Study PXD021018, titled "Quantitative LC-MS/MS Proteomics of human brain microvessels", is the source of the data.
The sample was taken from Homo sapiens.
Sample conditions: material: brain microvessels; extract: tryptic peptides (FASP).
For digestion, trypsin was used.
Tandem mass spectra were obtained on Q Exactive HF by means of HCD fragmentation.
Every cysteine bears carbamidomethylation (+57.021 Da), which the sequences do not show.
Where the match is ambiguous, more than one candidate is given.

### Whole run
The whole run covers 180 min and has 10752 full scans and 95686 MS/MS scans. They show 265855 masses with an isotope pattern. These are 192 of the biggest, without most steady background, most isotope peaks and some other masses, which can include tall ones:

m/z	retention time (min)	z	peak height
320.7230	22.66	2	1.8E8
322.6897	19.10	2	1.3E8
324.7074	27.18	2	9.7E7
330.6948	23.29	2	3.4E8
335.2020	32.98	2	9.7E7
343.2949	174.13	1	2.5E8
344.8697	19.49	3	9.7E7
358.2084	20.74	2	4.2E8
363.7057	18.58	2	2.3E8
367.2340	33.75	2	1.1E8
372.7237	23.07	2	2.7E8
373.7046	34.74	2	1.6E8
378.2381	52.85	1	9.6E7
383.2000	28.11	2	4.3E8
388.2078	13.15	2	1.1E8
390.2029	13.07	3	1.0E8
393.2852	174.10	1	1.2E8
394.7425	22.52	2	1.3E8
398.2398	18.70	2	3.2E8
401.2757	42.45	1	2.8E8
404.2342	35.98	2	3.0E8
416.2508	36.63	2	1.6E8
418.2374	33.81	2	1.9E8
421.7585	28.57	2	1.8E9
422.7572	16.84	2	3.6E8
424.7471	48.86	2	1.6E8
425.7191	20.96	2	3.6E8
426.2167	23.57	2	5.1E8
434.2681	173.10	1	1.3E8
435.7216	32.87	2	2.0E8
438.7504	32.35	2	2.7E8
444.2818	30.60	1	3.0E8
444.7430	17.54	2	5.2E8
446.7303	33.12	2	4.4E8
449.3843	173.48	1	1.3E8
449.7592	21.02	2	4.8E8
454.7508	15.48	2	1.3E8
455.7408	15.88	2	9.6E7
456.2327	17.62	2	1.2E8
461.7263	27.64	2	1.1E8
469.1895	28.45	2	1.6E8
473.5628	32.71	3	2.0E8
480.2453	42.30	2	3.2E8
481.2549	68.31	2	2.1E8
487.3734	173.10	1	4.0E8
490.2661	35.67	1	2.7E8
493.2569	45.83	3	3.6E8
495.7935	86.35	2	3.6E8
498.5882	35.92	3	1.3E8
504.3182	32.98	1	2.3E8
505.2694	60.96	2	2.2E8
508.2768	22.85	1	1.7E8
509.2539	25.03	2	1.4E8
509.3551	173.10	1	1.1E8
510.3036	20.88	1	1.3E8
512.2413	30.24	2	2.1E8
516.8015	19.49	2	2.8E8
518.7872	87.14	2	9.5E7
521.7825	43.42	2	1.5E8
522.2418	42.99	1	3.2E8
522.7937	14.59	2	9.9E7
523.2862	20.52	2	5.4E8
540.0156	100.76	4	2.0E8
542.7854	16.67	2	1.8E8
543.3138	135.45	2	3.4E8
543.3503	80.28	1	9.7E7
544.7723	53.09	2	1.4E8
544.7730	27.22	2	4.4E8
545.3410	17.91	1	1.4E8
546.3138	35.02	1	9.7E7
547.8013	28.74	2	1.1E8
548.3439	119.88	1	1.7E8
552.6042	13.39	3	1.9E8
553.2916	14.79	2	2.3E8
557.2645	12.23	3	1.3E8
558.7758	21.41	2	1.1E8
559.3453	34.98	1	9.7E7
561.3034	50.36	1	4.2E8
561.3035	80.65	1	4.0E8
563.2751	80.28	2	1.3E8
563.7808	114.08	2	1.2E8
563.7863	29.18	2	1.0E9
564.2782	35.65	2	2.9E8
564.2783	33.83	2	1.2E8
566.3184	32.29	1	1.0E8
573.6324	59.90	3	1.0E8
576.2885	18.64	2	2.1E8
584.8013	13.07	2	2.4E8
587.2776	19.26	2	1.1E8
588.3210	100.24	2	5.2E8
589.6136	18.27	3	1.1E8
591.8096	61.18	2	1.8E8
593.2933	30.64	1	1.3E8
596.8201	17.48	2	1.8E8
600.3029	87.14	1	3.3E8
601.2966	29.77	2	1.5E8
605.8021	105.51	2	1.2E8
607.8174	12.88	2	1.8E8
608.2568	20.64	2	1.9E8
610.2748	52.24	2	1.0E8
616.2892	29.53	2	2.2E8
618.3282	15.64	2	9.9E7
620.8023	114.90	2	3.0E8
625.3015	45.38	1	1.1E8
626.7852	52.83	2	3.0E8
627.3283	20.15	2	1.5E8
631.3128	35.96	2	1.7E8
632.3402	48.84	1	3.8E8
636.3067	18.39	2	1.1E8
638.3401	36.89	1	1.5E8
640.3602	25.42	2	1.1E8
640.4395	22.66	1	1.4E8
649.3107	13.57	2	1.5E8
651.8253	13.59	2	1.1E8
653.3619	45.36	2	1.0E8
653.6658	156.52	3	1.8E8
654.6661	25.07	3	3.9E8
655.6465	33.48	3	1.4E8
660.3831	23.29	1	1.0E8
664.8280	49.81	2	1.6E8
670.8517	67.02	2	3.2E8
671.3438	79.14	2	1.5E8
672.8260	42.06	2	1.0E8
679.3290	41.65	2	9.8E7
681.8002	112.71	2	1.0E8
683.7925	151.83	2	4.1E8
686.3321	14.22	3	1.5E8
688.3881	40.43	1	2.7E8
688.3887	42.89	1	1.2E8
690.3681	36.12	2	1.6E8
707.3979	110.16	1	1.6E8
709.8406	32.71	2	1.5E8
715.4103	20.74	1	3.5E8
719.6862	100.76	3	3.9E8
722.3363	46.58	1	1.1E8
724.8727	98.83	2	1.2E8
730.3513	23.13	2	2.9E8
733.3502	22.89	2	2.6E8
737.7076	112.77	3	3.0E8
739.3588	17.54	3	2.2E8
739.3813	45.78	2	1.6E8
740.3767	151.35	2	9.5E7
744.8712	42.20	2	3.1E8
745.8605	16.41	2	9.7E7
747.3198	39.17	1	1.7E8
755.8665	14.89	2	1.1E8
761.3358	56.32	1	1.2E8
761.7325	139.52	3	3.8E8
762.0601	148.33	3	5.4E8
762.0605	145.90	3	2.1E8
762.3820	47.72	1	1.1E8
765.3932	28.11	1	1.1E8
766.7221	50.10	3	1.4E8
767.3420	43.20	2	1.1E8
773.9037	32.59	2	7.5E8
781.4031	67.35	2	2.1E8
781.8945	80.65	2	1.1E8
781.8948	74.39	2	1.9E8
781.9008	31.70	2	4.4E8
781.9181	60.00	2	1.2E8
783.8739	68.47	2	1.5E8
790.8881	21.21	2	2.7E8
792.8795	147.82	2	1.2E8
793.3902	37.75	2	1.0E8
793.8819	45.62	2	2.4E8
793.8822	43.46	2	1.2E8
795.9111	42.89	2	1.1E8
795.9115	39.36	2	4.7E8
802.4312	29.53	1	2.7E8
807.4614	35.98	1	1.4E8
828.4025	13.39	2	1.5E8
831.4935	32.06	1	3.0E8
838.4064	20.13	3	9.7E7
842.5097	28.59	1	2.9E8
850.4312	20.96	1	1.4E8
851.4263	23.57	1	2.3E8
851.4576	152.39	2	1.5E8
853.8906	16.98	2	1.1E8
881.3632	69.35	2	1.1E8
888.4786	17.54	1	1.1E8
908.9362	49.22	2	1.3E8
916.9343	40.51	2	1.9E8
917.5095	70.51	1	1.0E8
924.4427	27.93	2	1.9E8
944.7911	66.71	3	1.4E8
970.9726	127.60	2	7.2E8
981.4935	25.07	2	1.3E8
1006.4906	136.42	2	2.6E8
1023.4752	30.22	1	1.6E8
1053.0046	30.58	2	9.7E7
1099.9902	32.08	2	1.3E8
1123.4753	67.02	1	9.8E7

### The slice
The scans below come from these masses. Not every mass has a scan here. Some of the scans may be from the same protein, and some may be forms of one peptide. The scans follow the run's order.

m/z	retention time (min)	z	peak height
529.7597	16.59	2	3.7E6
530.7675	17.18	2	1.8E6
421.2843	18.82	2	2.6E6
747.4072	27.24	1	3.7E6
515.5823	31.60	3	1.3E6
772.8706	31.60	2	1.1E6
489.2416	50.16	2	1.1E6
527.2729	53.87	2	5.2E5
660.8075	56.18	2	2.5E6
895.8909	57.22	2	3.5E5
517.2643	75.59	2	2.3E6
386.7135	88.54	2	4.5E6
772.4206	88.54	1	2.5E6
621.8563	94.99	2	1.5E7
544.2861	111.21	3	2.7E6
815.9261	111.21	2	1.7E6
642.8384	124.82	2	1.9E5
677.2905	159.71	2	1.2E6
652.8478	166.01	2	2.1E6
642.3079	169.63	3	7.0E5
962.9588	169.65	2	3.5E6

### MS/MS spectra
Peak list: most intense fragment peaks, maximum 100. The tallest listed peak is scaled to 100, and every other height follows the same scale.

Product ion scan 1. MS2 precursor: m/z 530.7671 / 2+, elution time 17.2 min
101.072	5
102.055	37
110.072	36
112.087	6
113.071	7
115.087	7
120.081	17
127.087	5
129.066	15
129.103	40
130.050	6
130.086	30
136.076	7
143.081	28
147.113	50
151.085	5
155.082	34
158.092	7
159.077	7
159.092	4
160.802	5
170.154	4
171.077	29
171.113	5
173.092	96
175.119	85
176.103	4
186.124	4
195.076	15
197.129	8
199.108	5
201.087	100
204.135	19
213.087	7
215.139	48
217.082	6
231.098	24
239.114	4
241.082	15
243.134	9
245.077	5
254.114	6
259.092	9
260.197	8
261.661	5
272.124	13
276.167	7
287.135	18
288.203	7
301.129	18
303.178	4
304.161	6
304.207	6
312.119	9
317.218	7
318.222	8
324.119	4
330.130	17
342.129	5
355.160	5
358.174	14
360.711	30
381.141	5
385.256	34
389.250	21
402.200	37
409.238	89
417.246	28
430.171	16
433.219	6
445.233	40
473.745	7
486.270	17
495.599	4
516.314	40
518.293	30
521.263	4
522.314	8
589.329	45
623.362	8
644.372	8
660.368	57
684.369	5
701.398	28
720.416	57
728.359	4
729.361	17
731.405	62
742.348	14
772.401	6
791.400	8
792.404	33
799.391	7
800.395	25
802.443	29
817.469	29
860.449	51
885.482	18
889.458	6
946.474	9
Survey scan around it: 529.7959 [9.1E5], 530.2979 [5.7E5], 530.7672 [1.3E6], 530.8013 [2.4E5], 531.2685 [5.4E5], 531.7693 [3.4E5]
Proposed sequence: AEEAAAEITR
Confidence in the match: 99%
From: Nucleolar protein 56 (NOP56, O00567)
Peak labels:
- 102.055: imm(E)
- 112.087: imm(R-NH3)
- 158.092: y_1-NH3
- 173.092: a_2
- 175.119: y_1
- 201.087: b_2
- 254.114: internal EAA-H2O
- 272.124: internal EAA
- 276.167: y_2
- 312.119: b_3-H2O
- 330.130: b_3
- 389.250: y_3
- 518.293: y_4
- 589.329: y_5
- 660.368: y_6
- 731.405: y_7
- 860.449: y_8

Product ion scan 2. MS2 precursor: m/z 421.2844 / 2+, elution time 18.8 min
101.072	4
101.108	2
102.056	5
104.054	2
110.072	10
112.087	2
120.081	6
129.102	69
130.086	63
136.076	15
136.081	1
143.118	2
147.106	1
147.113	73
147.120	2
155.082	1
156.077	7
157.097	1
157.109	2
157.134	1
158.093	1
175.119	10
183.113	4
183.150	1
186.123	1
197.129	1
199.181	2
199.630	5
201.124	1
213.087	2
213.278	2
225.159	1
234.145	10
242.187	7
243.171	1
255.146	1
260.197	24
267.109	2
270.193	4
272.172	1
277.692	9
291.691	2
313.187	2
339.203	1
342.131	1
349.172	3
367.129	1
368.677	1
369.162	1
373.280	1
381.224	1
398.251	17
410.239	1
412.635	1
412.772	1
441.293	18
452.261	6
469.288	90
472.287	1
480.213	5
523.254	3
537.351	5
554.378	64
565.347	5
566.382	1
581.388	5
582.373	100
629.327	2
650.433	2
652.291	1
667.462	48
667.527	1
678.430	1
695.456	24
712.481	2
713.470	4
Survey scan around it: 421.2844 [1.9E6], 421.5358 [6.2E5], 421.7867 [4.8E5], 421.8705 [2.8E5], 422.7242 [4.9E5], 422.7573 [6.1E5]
Proposed sequence: RLQALLK
Confidence in the match: 80%
Could also be: RLQAIIK 20%
Mass alone cannot separate the I and L versions.
From: Nesprin-2 (SYNE2, Q8WXH0) (or a close relative)
Peak labels for the first candidate:
- 101.072: imm(Q)
- 101.108: imm(K)
- 112.087: imm(R-NH3)
- 129.102: y_1-H2O
- 130.086: y_1-NH3
- 147.113: y_1
- 242.187: y_2-H2O
- 243.171: y_2-NH3
- 260.197: y_2
- 270.193: b_2
- 291.691: b_5++
- 313.187: internal LQA
- 373.280: y_3
- 381.224: b_3-NH3
- 398.251: b_3
- 412.772: p-NH3++
- 441.293: a_4
- 452.261: b_4-NH3
- 469.288: b_4
- 554.378: a_5
- 565.347: b_5-NH3
- 582.373: b_5
- 667.462: a_6
- 678.430: b_6-NH3
- 695.456: b_6

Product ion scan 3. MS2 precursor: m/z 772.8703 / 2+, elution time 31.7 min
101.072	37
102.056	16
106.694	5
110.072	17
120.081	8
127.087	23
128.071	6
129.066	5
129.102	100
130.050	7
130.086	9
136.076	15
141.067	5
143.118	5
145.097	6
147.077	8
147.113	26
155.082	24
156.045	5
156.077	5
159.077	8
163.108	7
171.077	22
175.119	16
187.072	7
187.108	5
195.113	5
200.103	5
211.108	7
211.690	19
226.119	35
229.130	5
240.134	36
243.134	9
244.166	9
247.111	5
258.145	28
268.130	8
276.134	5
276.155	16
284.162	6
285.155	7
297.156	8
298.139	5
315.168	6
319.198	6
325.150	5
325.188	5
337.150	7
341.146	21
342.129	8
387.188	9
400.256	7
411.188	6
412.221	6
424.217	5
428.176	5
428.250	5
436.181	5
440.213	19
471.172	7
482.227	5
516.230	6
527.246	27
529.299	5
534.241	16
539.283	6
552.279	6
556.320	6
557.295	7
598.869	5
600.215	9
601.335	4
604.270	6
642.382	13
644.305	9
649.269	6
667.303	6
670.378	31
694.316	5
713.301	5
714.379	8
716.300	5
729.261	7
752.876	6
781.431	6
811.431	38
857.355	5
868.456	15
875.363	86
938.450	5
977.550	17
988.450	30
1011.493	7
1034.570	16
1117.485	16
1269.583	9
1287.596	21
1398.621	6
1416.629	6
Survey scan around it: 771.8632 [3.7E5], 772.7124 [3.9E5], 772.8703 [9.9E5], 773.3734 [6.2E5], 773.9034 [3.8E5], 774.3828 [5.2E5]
Proposed sequence: KEGLELPEDEEEK
Confidence in the match: 99%
From: Heat shock protein HSP 90-alpha (HSP90AA1, P07900) (or a close relative)
Peak labels:
- 102.056: imm(E)
- 129.102: y_1-H2O
- 130.086: y_1-NH3
- 147.113: y_1
- 240.134: b_2-H2O
- 258.145: b_2
- 276.155: y_2
- 297.156: b_3-H2O
- 298.139: b_3-NH3
- 315.168: b_3
- 342.129: internal PED
- 387.188: y_3-H2O
- 400.256: a_4
- 428.250: b_4
- 471.172: internal PEDE
- 516.230: y_4-H2O
- 529.299: a_5
- 534.241: y_4
- 539.283: b_5-H2O
- 557.295: b_5
- 600.215: internal PEDEE
- 642.382: a_6
- 644.305: y_11++
- 649.269: y_5
- 670.378: b_6
- 729.261: internal PEDEEE
- 857.355: y_7-H2O
- 875.363: y_7
- 988.450: y_8
- 1011.493: b_9
- 1117.485: y_9
- 1269.583: b_11
- 1287.596: y_11
- 1398.621: b_12
- 1416.629: y_12

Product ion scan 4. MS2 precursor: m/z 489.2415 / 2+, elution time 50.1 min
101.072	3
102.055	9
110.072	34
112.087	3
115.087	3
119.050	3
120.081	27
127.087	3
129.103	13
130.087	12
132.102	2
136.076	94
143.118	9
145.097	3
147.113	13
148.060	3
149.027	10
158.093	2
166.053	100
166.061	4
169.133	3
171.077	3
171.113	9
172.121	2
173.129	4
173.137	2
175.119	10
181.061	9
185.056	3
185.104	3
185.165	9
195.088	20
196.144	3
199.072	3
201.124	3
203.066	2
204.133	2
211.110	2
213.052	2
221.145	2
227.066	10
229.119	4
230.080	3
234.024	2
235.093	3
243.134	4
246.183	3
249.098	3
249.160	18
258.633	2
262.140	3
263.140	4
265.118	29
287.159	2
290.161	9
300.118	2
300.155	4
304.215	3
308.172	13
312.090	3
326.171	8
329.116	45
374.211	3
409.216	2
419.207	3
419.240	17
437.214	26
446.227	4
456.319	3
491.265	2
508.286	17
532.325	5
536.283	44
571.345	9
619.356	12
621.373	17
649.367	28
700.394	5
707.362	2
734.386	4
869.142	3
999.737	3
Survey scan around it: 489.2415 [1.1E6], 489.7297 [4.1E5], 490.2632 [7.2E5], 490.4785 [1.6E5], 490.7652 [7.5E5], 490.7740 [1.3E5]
Proposed sequence: HGLEVIYM(ox)
Confidence in the match: 99%
From: Heat shock protein HSP 90-alpha (HSP90AA1, P07900) (or a close relative)
Peak labels:
- 102.055: imm(E)
- 110.072: imm(H)
- 136.076: imm(Y)
- 143.118: internal GL-CO
- 166.053: y_1
- 171.113: internal GL
- 195.088: b_2
- 201.124: internal EV-CO
- 211.110: internal EV-H2O
- 229.119: internal EV
- 243.134: internal LE
- 265.118: y_2-CH4SO
- 290.161: b_3-H2O
- 300.155: internal GLE
- 308.172: b_3
- 329.116: y_2
- 419.207: b_4-H2O
- 437.214: b_4
- 508.286: a_5
- 536.283: b_5
- 621.373: a_6
- 649.367: b_6

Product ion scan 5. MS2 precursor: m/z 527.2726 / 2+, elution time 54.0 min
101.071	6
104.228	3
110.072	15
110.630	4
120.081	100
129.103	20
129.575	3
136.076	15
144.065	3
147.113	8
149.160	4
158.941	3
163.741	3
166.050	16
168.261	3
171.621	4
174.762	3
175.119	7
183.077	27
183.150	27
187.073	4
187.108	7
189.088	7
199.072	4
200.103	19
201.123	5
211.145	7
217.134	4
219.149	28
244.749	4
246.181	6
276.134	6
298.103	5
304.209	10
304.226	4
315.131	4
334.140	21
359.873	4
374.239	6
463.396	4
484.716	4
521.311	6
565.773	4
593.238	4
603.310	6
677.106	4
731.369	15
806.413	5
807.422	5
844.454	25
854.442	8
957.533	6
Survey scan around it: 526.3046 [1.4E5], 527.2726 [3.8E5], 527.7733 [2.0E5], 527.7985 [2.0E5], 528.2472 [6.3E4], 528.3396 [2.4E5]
Proposed sequence: AQDAFFQVK
Confidence in the match: 99%
From: Delta(3,5)-Delta(2,4)-dienoyl-CoA isomerase, mitochondrial (ECH1, Q13011)
Peak labels:
- 101.071: imm(Q)
- 120.081: imm(F)
- 129.103: y_1-H2O
- 147.113: y_1
- 183.077: b_2-NH3
- 200.103: b_2
- 246.181: y_2
- 298.103: b_3-NH3
- 315.131: b_3
- 334.140: internal DAF
- 374.239: y_3
- 521.311: y_4
- 854.442: y_7

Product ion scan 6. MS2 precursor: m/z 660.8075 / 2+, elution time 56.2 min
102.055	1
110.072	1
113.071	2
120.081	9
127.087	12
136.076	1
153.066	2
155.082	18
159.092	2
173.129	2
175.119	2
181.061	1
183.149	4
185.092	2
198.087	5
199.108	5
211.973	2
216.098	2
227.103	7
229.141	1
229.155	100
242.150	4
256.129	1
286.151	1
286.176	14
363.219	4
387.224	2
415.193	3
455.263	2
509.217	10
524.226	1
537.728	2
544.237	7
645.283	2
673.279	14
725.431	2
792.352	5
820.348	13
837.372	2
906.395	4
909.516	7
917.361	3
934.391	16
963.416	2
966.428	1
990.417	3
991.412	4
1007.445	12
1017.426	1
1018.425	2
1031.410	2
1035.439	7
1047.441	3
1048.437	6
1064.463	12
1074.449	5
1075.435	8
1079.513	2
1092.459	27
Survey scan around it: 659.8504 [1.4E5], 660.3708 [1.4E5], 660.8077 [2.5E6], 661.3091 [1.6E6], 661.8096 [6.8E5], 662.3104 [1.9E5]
Proposed sequence: REEEEFNTGPL
Confidence in the match: 99%
From: Small nuclear ribonucleoprotein Sm D2 (SNRPD2, P62316)
Peak labels:
- 102.055: imm(E)
- 120.081: imm(F)
- 127.087: internal GP-CO
- 155.082: internal GP
- 198.087: internal NT-H2O
- 216.098: internal NT
- 229.155: y_2
- 256.129: internal TGP
- 286.151: b_2
- 286.176: y_3
- 387.224: y_4
- 415.193: b_3
- 509.217: b_8-H2O++
- 537.728: b_9-H2O++
- 544.237: b_4
- 645.283: a_5
- 673.279: b_5
- 792.352: a_6
- 820.348: b_6
- 906.395: a_7
- 917.361: b_7-NH3
- 934.391: b_7
- 1007.445: a_8
- 1017.426: b_8-H2O
- 1035.439: b_8
- 1064.463: a_9
- 1074.449: b_9-H2O
- 1075.435: b_9-NH3
- 1092.459: b_9

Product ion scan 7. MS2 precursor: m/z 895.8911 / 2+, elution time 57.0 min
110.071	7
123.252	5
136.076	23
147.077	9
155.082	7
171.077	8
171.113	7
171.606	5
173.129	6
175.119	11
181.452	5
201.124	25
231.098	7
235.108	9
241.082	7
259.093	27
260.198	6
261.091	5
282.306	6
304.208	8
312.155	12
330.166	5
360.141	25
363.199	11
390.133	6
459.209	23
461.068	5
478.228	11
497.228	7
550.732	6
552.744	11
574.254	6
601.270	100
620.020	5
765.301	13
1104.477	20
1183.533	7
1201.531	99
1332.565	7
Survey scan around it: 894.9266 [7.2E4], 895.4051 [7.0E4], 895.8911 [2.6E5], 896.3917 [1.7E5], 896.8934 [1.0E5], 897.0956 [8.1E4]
Proposed sequence: VTEEMPPLEGDDDTSR
Confidence in the match: 99%
From: Heat shock protein HSP 90-alpha (HSP90AA1, P07900) (or a close relative)
Peak labels:
- 173.129: a_2
- 175.119: y_1
- 201.124: b_2
- 231.098: internal TE
- 241.082: internal EE-H2O
- 259.093: internal EE
- 261.091: internal EM
- 312.155: b_3-H2O
- 330.166: b_3
- 360.141: internal TEE
- 363.199: y_3
- 390.133: internal EEM
- 459.209: b_4
- 478.228: y_4
- 552.744: y_10++
- 601.270: y_11++
- 765.301: y_7
- 1104.477: y_10
- 1183.533: y_11-H2O
- 1201.531: y_11
- 1332.565: y_12

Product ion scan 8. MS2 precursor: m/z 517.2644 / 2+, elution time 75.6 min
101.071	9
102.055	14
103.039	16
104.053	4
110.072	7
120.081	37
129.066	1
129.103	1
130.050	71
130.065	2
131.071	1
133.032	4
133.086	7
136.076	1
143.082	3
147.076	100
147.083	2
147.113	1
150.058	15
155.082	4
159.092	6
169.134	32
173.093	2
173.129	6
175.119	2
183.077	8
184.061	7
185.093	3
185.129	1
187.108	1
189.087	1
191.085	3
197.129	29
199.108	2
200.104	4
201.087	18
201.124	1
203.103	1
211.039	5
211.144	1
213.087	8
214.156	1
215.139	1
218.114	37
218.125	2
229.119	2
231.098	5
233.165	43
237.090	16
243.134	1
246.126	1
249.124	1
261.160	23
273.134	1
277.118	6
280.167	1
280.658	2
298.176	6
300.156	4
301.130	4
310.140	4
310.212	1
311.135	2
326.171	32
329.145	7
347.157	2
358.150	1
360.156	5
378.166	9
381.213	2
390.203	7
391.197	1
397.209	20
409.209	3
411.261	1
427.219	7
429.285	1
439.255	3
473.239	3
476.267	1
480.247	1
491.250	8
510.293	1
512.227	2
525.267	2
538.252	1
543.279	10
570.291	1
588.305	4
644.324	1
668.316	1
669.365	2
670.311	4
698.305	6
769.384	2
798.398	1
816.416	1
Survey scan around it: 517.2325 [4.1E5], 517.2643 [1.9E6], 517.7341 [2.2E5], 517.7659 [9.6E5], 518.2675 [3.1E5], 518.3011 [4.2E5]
Proposed sequence: EVPFETLAQ
Confidence in the match: 75%
Could also be: VEPFETLAQ 15%
Two adjacent residues could be the other way round.
From: Nesprin-2 (SYNE2, Q8WXH0), if the peptide is right
Peak labels for the first candidate:
- 101.071: imm(Q)
- 102.055: a_1
- 120.081: imm(F)
- 129.066: y_1-H2O
- 130.050: y_1-NH3
- 147.076: y_1
- 169.134: internal VP-CO
- 185.129: internal LA
- 197.129: internal VP
- 200.104: y_2-H2O
- 201.087: y_2-NH3
- 201.124: a_2
- 203.103: internal ET-CO
- 213.087: internal ET-H2O
- 215.139: internal TL
- 218.114: y_2
- 229.119: b_2
- 231.098: internal ET
- 249.124: internal FE-CO
- 277.118: internal FE
- 298.176: a_3
- 326.171: b_3
- 360.156: internal FET-H2O
- 378.166: internal FET
- 473.239: b_4
- 491.250: internal FETL
- 543.279: y_5-H2O
- 588.305: internal PFETL
- 798.398: b_7-H2O
- 816.416: b_7

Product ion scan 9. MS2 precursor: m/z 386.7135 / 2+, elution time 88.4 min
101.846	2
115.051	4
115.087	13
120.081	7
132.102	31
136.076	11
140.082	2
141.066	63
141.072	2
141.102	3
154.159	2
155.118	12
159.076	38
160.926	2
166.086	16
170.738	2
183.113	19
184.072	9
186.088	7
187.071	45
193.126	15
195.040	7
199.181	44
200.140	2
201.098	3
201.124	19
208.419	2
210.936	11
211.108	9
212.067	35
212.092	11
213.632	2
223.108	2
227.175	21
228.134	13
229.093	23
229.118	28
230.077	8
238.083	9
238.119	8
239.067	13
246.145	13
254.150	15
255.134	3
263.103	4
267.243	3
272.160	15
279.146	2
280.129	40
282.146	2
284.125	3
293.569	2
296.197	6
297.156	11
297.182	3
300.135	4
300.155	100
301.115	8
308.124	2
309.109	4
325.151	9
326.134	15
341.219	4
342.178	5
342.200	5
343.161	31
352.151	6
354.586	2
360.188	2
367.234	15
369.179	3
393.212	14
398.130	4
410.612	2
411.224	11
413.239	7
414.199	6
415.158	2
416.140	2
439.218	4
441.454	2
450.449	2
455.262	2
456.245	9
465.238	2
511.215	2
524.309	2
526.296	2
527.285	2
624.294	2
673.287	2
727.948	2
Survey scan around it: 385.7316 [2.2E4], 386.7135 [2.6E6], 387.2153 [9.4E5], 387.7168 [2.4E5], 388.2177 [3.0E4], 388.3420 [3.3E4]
Proposed sequence: ADLINNL
Confidence in the match: 95%
From: Heat shock protein HSP 90-alpha (HSP90AA1, P07900) (or a close relative)
Peak labels:
- 132.102: y_1
- 159.076: a_2
- 187.071: b_2
- 228.134: y_2-H2O
- 229.118: y_2-NH3
- 246.145: y_2
- 272.160: a_3
- 282.146: b_3-H2O
- 300.155: b_3
- 341.219: internal LIN
- 342.178: y_3-H2O
- 342.200: internal DLI
- 343.161: y_3-NH3
- 360.188: y_3
- 413.239: b_4
- 455.262: y_4-H2O
- 456.245: y_4-NH3
- 527.285: b_5
- 624.294: b_6-NH3

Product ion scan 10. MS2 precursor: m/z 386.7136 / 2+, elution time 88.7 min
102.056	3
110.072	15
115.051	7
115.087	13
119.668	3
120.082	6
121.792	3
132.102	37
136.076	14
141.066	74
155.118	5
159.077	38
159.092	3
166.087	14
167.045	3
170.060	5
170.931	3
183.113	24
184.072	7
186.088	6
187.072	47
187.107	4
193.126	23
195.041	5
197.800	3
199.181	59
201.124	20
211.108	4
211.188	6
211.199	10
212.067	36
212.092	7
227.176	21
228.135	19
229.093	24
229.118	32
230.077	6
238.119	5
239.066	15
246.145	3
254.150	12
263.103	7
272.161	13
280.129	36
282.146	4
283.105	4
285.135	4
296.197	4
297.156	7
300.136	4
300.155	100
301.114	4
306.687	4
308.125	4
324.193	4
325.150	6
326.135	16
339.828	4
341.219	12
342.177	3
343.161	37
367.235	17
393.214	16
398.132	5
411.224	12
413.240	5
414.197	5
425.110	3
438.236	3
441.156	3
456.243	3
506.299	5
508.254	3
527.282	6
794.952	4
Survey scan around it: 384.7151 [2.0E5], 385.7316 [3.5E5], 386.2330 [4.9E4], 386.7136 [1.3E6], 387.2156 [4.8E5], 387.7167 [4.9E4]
Same precursor as scan 9 and at about the same time. Shared peaks include that scan's b_2, b_3, b_4, b_5, y_1 and y_2.
Proposed sequence: ADLINNL
Confidence in the match: 95%
From: Heat shock protein HSP 90-alpha (HSP90AA1, P07900) (or a close relative)
Peak labels:
- 132.102: y_1
- 159.077: a_2
- 187.072: b_2
- 228.135: y_2-H2O
- 229.118: y_2-NH3
- 246.145: y_2
- 272.161: a_3
- 282.146: b_3-H2O
- 300.155: b_3
- 341.219: internal LIN
- 342.177: y_3-H2O
- 343.161: y_3-NH3
- 413.240: b_4
- 456.243: y_4-NH3
- 527.282: b_5

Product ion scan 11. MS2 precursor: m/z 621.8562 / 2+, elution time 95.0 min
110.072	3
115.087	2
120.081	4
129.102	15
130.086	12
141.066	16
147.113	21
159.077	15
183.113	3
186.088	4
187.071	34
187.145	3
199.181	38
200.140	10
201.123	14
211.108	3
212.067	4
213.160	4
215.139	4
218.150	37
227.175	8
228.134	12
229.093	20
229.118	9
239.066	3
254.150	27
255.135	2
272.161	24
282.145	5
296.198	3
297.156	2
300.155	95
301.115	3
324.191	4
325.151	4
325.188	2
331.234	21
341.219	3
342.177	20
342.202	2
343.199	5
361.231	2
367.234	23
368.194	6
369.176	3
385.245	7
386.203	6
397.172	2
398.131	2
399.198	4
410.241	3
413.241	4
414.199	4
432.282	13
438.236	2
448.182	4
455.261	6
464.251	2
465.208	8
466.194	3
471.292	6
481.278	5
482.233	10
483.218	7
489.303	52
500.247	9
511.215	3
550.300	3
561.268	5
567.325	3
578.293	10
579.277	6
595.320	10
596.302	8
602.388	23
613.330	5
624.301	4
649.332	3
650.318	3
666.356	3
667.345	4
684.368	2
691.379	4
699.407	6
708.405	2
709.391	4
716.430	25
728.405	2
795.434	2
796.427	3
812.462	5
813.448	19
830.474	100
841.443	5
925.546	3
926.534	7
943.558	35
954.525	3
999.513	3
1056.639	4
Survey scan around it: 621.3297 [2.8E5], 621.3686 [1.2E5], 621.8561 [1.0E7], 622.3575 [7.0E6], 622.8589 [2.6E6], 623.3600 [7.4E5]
Compared with scan 10, this peptide measures about 470.29 Da heavier. Shared peaks include that scan's b_2, b_3 and b_4. Moved by the same mass: scan 10's y_1 to 602.388 (y_6 here), y_2 to 716.430 (y_7 here).
Proposed sequence: ADLINNLGTIAK
Confidence in the match: 99%
From: Heat shock protein HSP 90-alpha (HSP90AA1, P07900) (or a close relative)
Peak labels:
- 129.102: y_1-H2O
- 130.086: y_1-NH3
- 147.113: y_1
- 159.077: a_2
- 187.071: b_2
- 187.145: internal TI-CO
- 199.181: internal LI-CO
- 200.140: y_2-H2O
- 201.123: y_2-NH3
- 215.139: internal TI
- 218.150: y_2
- 227.175: internal LI
- 228.134: internal IN
- 229.093: internal NN
- 229.118: internal DL
- 272.161: a_3
- 282.145: b_3-H2O
- 300.155: b_3
- 331.234: y_3
- 341.219: internal LIN
- 342.177: internal INN
- 342.202: internal DLI
- 343.199: internal GTIA
- 385.245: a_4
- 386.203: internal NLGT
- 399.198: internal NNLG
- 413.241: b_4
- 432.282: y_4
- 455.261: internal LINN
- 471.292: y_5-H2O
- 489.303: y_5
- 602.388: y_6
- 624.301: b_6-NH3
- 699.407: y_7-NH3
- 716.430: y_7
- 812.462: y_8-H2O
- 813.448: y_8-NH3
- 830.474: y_8
- 925.546: y_9-H2O
- 926.534: y_9-NH3
- 943.558: y_9
- 1056.639: y_10

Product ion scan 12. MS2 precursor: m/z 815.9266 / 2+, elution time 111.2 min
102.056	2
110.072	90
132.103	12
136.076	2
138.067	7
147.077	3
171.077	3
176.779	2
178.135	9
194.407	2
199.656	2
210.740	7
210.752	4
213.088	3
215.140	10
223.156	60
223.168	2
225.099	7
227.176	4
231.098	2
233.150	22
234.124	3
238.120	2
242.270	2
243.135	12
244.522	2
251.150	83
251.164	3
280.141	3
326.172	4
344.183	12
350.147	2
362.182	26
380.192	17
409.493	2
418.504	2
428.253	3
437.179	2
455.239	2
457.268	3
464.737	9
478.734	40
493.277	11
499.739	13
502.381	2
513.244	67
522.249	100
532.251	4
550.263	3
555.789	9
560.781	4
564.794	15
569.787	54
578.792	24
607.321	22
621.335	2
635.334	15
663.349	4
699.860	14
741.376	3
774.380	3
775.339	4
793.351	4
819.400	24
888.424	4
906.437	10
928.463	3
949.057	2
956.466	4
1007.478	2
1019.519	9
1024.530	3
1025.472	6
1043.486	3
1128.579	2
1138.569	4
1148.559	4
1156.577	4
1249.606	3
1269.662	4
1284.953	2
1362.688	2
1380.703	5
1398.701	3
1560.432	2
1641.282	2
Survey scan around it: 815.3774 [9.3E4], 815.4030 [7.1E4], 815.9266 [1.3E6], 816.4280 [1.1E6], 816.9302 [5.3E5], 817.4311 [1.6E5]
Proposed sequence: HLEINPDHSIIETL
Confidence in the match: 99%
From: Heat shock protein HSP 90-alpha (HSP90AA1, P07900)
Peak labels:
- 102.056: imm(E)
- 110.072: imm(H)
- 132.103: y_1
- 213.088: internal PD
- 215.140: y_2-H2O
- 223.156: a_2
- 225.099: internal HS
- 227.176: internal II
- 231.098: internal ET
- 233.150: y_2
- 243.135: internal LE
- 251.150: b_2
- 344.183: y_3-H2O
- 350.147: internal PDH
- 362.182: b_3-H2O
- 380.192: b_3
- 437.179: internal PDHS
- 455.239: y_8-H2O++
- 457.268: y_4-H2O
- 478.734: b_8++
- 493.277: b_4
- 513.244: b_9-H2O++
- 522.249: b_9++
- 550.263: internal PDHSI
- 560.781: y_10-H2O++
- 569.787: y_10++
- 578.792: b_10++
- 607.321: b_5
- 635.334: b_11++
- 663.349: internal PDHSII
- 699.860: b_12++
- 741.376: b_13-H2O++
- 819.400: b_7
- 928.463: a_8
- 956.466: b_8
- 1024.530: y_9
- 1025.472: b_9-H2O
- 1043.486: b_9
- 1128.579: a_10
- 1138.569: y_10
- 1156.577: b_10
- 1269.662: b_11
- 1362.688: y_12-H2O
- 1380.703: y_12
- 1398.701: b_12

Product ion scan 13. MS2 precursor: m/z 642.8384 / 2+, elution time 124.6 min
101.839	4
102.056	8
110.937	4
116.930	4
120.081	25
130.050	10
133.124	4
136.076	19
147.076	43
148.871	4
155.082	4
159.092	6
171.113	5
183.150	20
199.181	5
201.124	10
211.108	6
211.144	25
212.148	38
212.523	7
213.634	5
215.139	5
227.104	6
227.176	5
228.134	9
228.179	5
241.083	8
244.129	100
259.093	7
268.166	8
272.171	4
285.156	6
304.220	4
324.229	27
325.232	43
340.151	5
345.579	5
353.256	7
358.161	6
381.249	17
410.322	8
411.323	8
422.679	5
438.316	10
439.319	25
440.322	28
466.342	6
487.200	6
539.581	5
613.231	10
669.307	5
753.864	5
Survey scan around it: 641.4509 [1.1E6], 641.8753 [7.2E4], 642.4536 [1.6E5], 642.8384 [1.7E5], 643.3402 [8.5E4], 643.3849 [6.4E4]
Proposed sequence: EVEEISLLQPQ
Confidence in the match: 65%
Could also be: something unlisted 35%
From: Nucleolar protein 56 (NOP56, O00567), if the peptide is right
Peak labels:
- 102.056: a_1
- 130.050: y_1-NH3
- 147.076: y_1
- 201.124: a_2
- 211.108: b_2-H2O
- 227.104: y_2-NH3
- 244.129: y_2
- 340.151: b_3-H2O
- 358.161: b_3
- 487.200: b_4
- 669.307: b_6-H2O

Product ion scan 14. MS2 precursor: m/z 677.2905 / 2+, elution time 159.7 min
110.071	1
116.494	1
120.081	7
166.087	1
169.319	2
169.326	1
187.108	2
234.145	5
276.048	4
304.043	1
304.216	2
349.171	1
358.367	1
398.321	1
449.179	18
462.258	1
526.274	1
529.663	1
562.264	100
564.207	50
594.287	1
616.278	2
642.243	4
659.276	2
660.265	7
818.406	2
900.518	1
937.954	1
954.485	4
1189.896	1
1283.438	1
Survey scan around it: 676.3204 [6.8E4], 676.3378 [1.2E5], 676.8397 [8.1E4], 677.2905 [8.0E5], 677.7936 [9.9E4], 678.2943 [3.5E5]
Proposed sequence: unknown

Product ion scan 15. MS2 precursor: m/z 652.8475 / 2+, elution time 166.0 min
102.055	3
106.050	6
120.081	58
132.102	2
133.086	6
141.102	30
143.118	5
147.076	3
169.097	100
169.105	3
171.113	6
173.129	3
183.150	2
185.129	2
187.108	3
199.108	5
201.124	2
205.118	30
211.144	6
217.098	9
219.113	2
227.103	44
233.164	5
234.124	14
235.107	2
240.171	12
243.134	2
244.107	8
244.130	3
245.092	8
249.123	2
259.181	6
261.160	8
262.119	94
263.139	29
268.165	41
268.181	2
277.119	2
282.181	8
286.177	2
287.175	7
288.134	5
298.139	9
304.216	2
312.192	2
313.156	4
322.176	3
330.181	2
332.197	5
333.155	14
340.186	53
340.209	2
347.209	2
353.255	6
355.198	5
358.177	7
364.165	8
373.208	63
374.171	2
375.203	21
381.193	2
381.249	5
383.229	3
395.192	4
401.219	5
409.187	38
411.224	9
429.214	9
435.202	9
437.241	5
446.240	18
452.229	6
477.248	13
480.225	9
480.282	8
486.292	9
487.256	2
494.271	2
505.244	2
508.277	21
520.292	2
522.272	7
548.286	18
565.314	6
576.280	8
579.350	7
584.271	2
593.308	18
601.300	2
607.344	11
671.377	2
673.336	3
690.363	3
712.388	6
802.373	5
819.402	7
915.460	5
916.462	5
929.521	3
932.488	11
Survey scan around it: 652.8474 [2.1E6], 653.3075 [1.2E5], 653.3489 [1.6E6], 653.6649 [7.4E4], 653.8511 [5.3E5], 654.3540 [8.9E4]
Proposed sequence: FNFLAPELPAVS
Confidence in the match: 99%
From: Trifunctional enzyme subunit beta, mitochondrial (HADHB, P55084)
Peak labels:
- 102.055: imm(E)
- 106.050: y_1
- 120.081: imm(F)
- 187.108: y_2-H2O
- 205.118: y_2
- 234.124: a_2
- 244.107: b_2-H2O
- 245.092: b_2-NH3
- 262.119: b_2
- 268.165: internal PAV
- 282.181: internal LAP
- 298.139: internal APE
- 322.176: internal PEL-H2O
- 332.197: internal FLA
- 340.186: internal PEL
- 355.198: y_4-H2O
- 373.208: y_4
- 375.203: internal NFL
- 381.193: a_3
- 381.249: internal LPAV
- 409.187: b_3
- 411.224: internal LAPE
- 437.241: internal PELP
- 446.240: internal NFLA
- 486.292: y_5
- 505.244: b_4-NH3
- 508.277: internal PELPA
- 522.272: b_4
- 565.314: a_5
- 576.280: b_5-NH3
- 593.308: b_5
- 607.344: internal PELPAV
- 673.336: b_6-NH3
- 690.363: b_6
- 712.388: y_7
- 802.373: b_7-NH3
- 819.402: b_7
- 915.460: b_8-NH3
- 916.462: b_8-NH3 M+1
- 932.488: b_8

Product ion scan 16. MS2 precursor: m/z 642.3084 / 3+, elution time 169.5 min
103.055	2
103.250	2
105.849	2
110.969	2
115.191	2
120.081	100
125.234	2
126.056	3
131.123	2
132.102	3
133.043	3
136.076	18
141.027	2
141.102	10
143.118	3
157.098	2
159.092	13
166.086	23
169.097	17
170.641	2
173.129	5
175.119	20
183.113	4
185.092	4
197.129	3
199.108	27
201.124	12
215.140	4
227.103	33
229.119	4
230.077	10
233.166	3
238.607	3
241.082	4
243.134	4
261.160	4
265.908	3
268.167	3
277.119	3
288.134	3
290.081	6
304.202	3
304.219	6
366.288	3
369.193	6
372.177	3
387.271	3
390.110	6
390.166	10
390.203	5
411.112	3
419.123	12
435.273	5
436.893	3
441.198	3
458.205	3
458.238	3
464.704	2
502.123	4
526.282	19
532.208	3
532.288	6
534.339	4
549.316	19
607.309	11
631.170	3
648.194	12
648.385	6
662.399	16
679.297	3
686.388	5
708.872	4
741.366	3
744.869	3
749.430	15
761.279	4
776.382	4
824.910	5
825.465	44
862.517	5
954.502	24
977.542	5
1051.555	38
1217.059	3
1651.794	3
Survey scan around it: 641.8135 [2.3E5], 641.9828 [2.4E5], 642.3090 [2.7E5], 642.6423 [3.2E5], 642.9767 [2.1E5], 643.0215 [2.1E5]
Proposed sequence: DNCEELIPEYLNFIR
Confidence in the match: 99%
From: Heat shock protein HSP 90-alpha (HSP90AA1, P07900) (or a close relative)
Peak labels:
- 120.081: imm(F)
- 133.043: imm(C(cam))
- 136.076: imm(Y)
- 175.119: y_1
- 199.108: internal PE-CO
- 215.140: internal EL-CO
- 227.103: internal PE
- 230.077: b_2
- 233.166: internal FI-CO
- 243.134: internal EL
- 261.160: internal FI
- 290.081: internal CE
- 372.177: internal EEL
- 390.110: b_3
- 390.166: internal PEY
- 419.123: internal CEE
- 435.273: y_3
- 502.123: b_4-NH3
- 526.282: y_8++
- 532.208: internal CEEL
- 532.288: y_4-NH3
- 549.316: y_4
- 631.170: b_5-NH3
- 648.194: b_5
- 662.399: y_5
- 761.279: b_6
- 825.465: y_6
- 954.502: y_7
- 1051.555: y_8

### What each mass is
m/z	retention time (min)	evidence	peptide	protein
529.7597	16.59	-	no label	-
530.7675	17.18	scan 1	AEEAAAEITR	NOP56
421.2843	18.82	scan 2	RLQALLK (I or L uncertain)	SYNE2 (or a close relative)
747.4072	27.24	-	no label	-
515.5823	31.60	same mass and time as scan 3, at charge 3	KEGLELPEDEEEK	HSP90AA1 (or a close relative)
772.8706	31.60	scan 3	KEGLELPEDEEEK	HSP90AA1 (or a close relative)
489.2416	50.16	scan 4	HGLEVIYM(ox)	HSP90AA1 (or a close relative)
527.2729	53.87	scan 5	AQDAFFQVK	ECH1
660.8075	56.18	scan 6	REEEEFNTGPL	SNRPD2
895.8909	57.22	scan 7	VTEEMPPLEGDDDTSR	HSP90AA1 (or a close relative)
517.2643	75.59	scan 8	EVPFETLAQ (uncertain)	SYNE2, if the peptide is right
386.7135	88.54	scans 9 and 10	ADLINNL	HSP90AA1 (or a close relative)
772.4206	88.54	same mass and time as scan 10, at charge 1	ADLINNL	HSP90AA1 (or a close relative)
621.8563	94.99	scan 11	ADLINNLGTIAK	HSP90AA1 (or a close relative)
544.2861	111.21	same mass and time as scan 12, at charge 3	HLEINPDHSIIETL	HSP90AA1
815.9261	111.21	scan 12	HLEINPDHSIIETL	HSP90AA1
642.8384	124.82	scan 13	EVEEISLLQPQ (uncertain)	NOP56, if the peptide is right
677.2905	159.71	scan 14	no label	-
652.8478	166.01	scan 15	FNFLAPELPAVS	HADHB
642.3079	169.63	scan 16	DNCEELIPEYLNFIR	HSP90AA1 (or a close relative)
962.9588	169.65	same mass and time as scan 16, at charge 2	DNCEELIPEYLNFIR	HSP90AA1 (or a close relative)

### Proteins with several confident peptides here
- Scans 3, 4, 7, 9, 10, 11, 12 and 16: 7 peptides of Heat shock protein HSP 90-alpha (HSP90AA1, P07900). These scans cover residues 101-112, 372-386, 514-521, 546-558, 633-646 and 712-727 of its 732 residues. 6 of the peptides could also come from a close relative.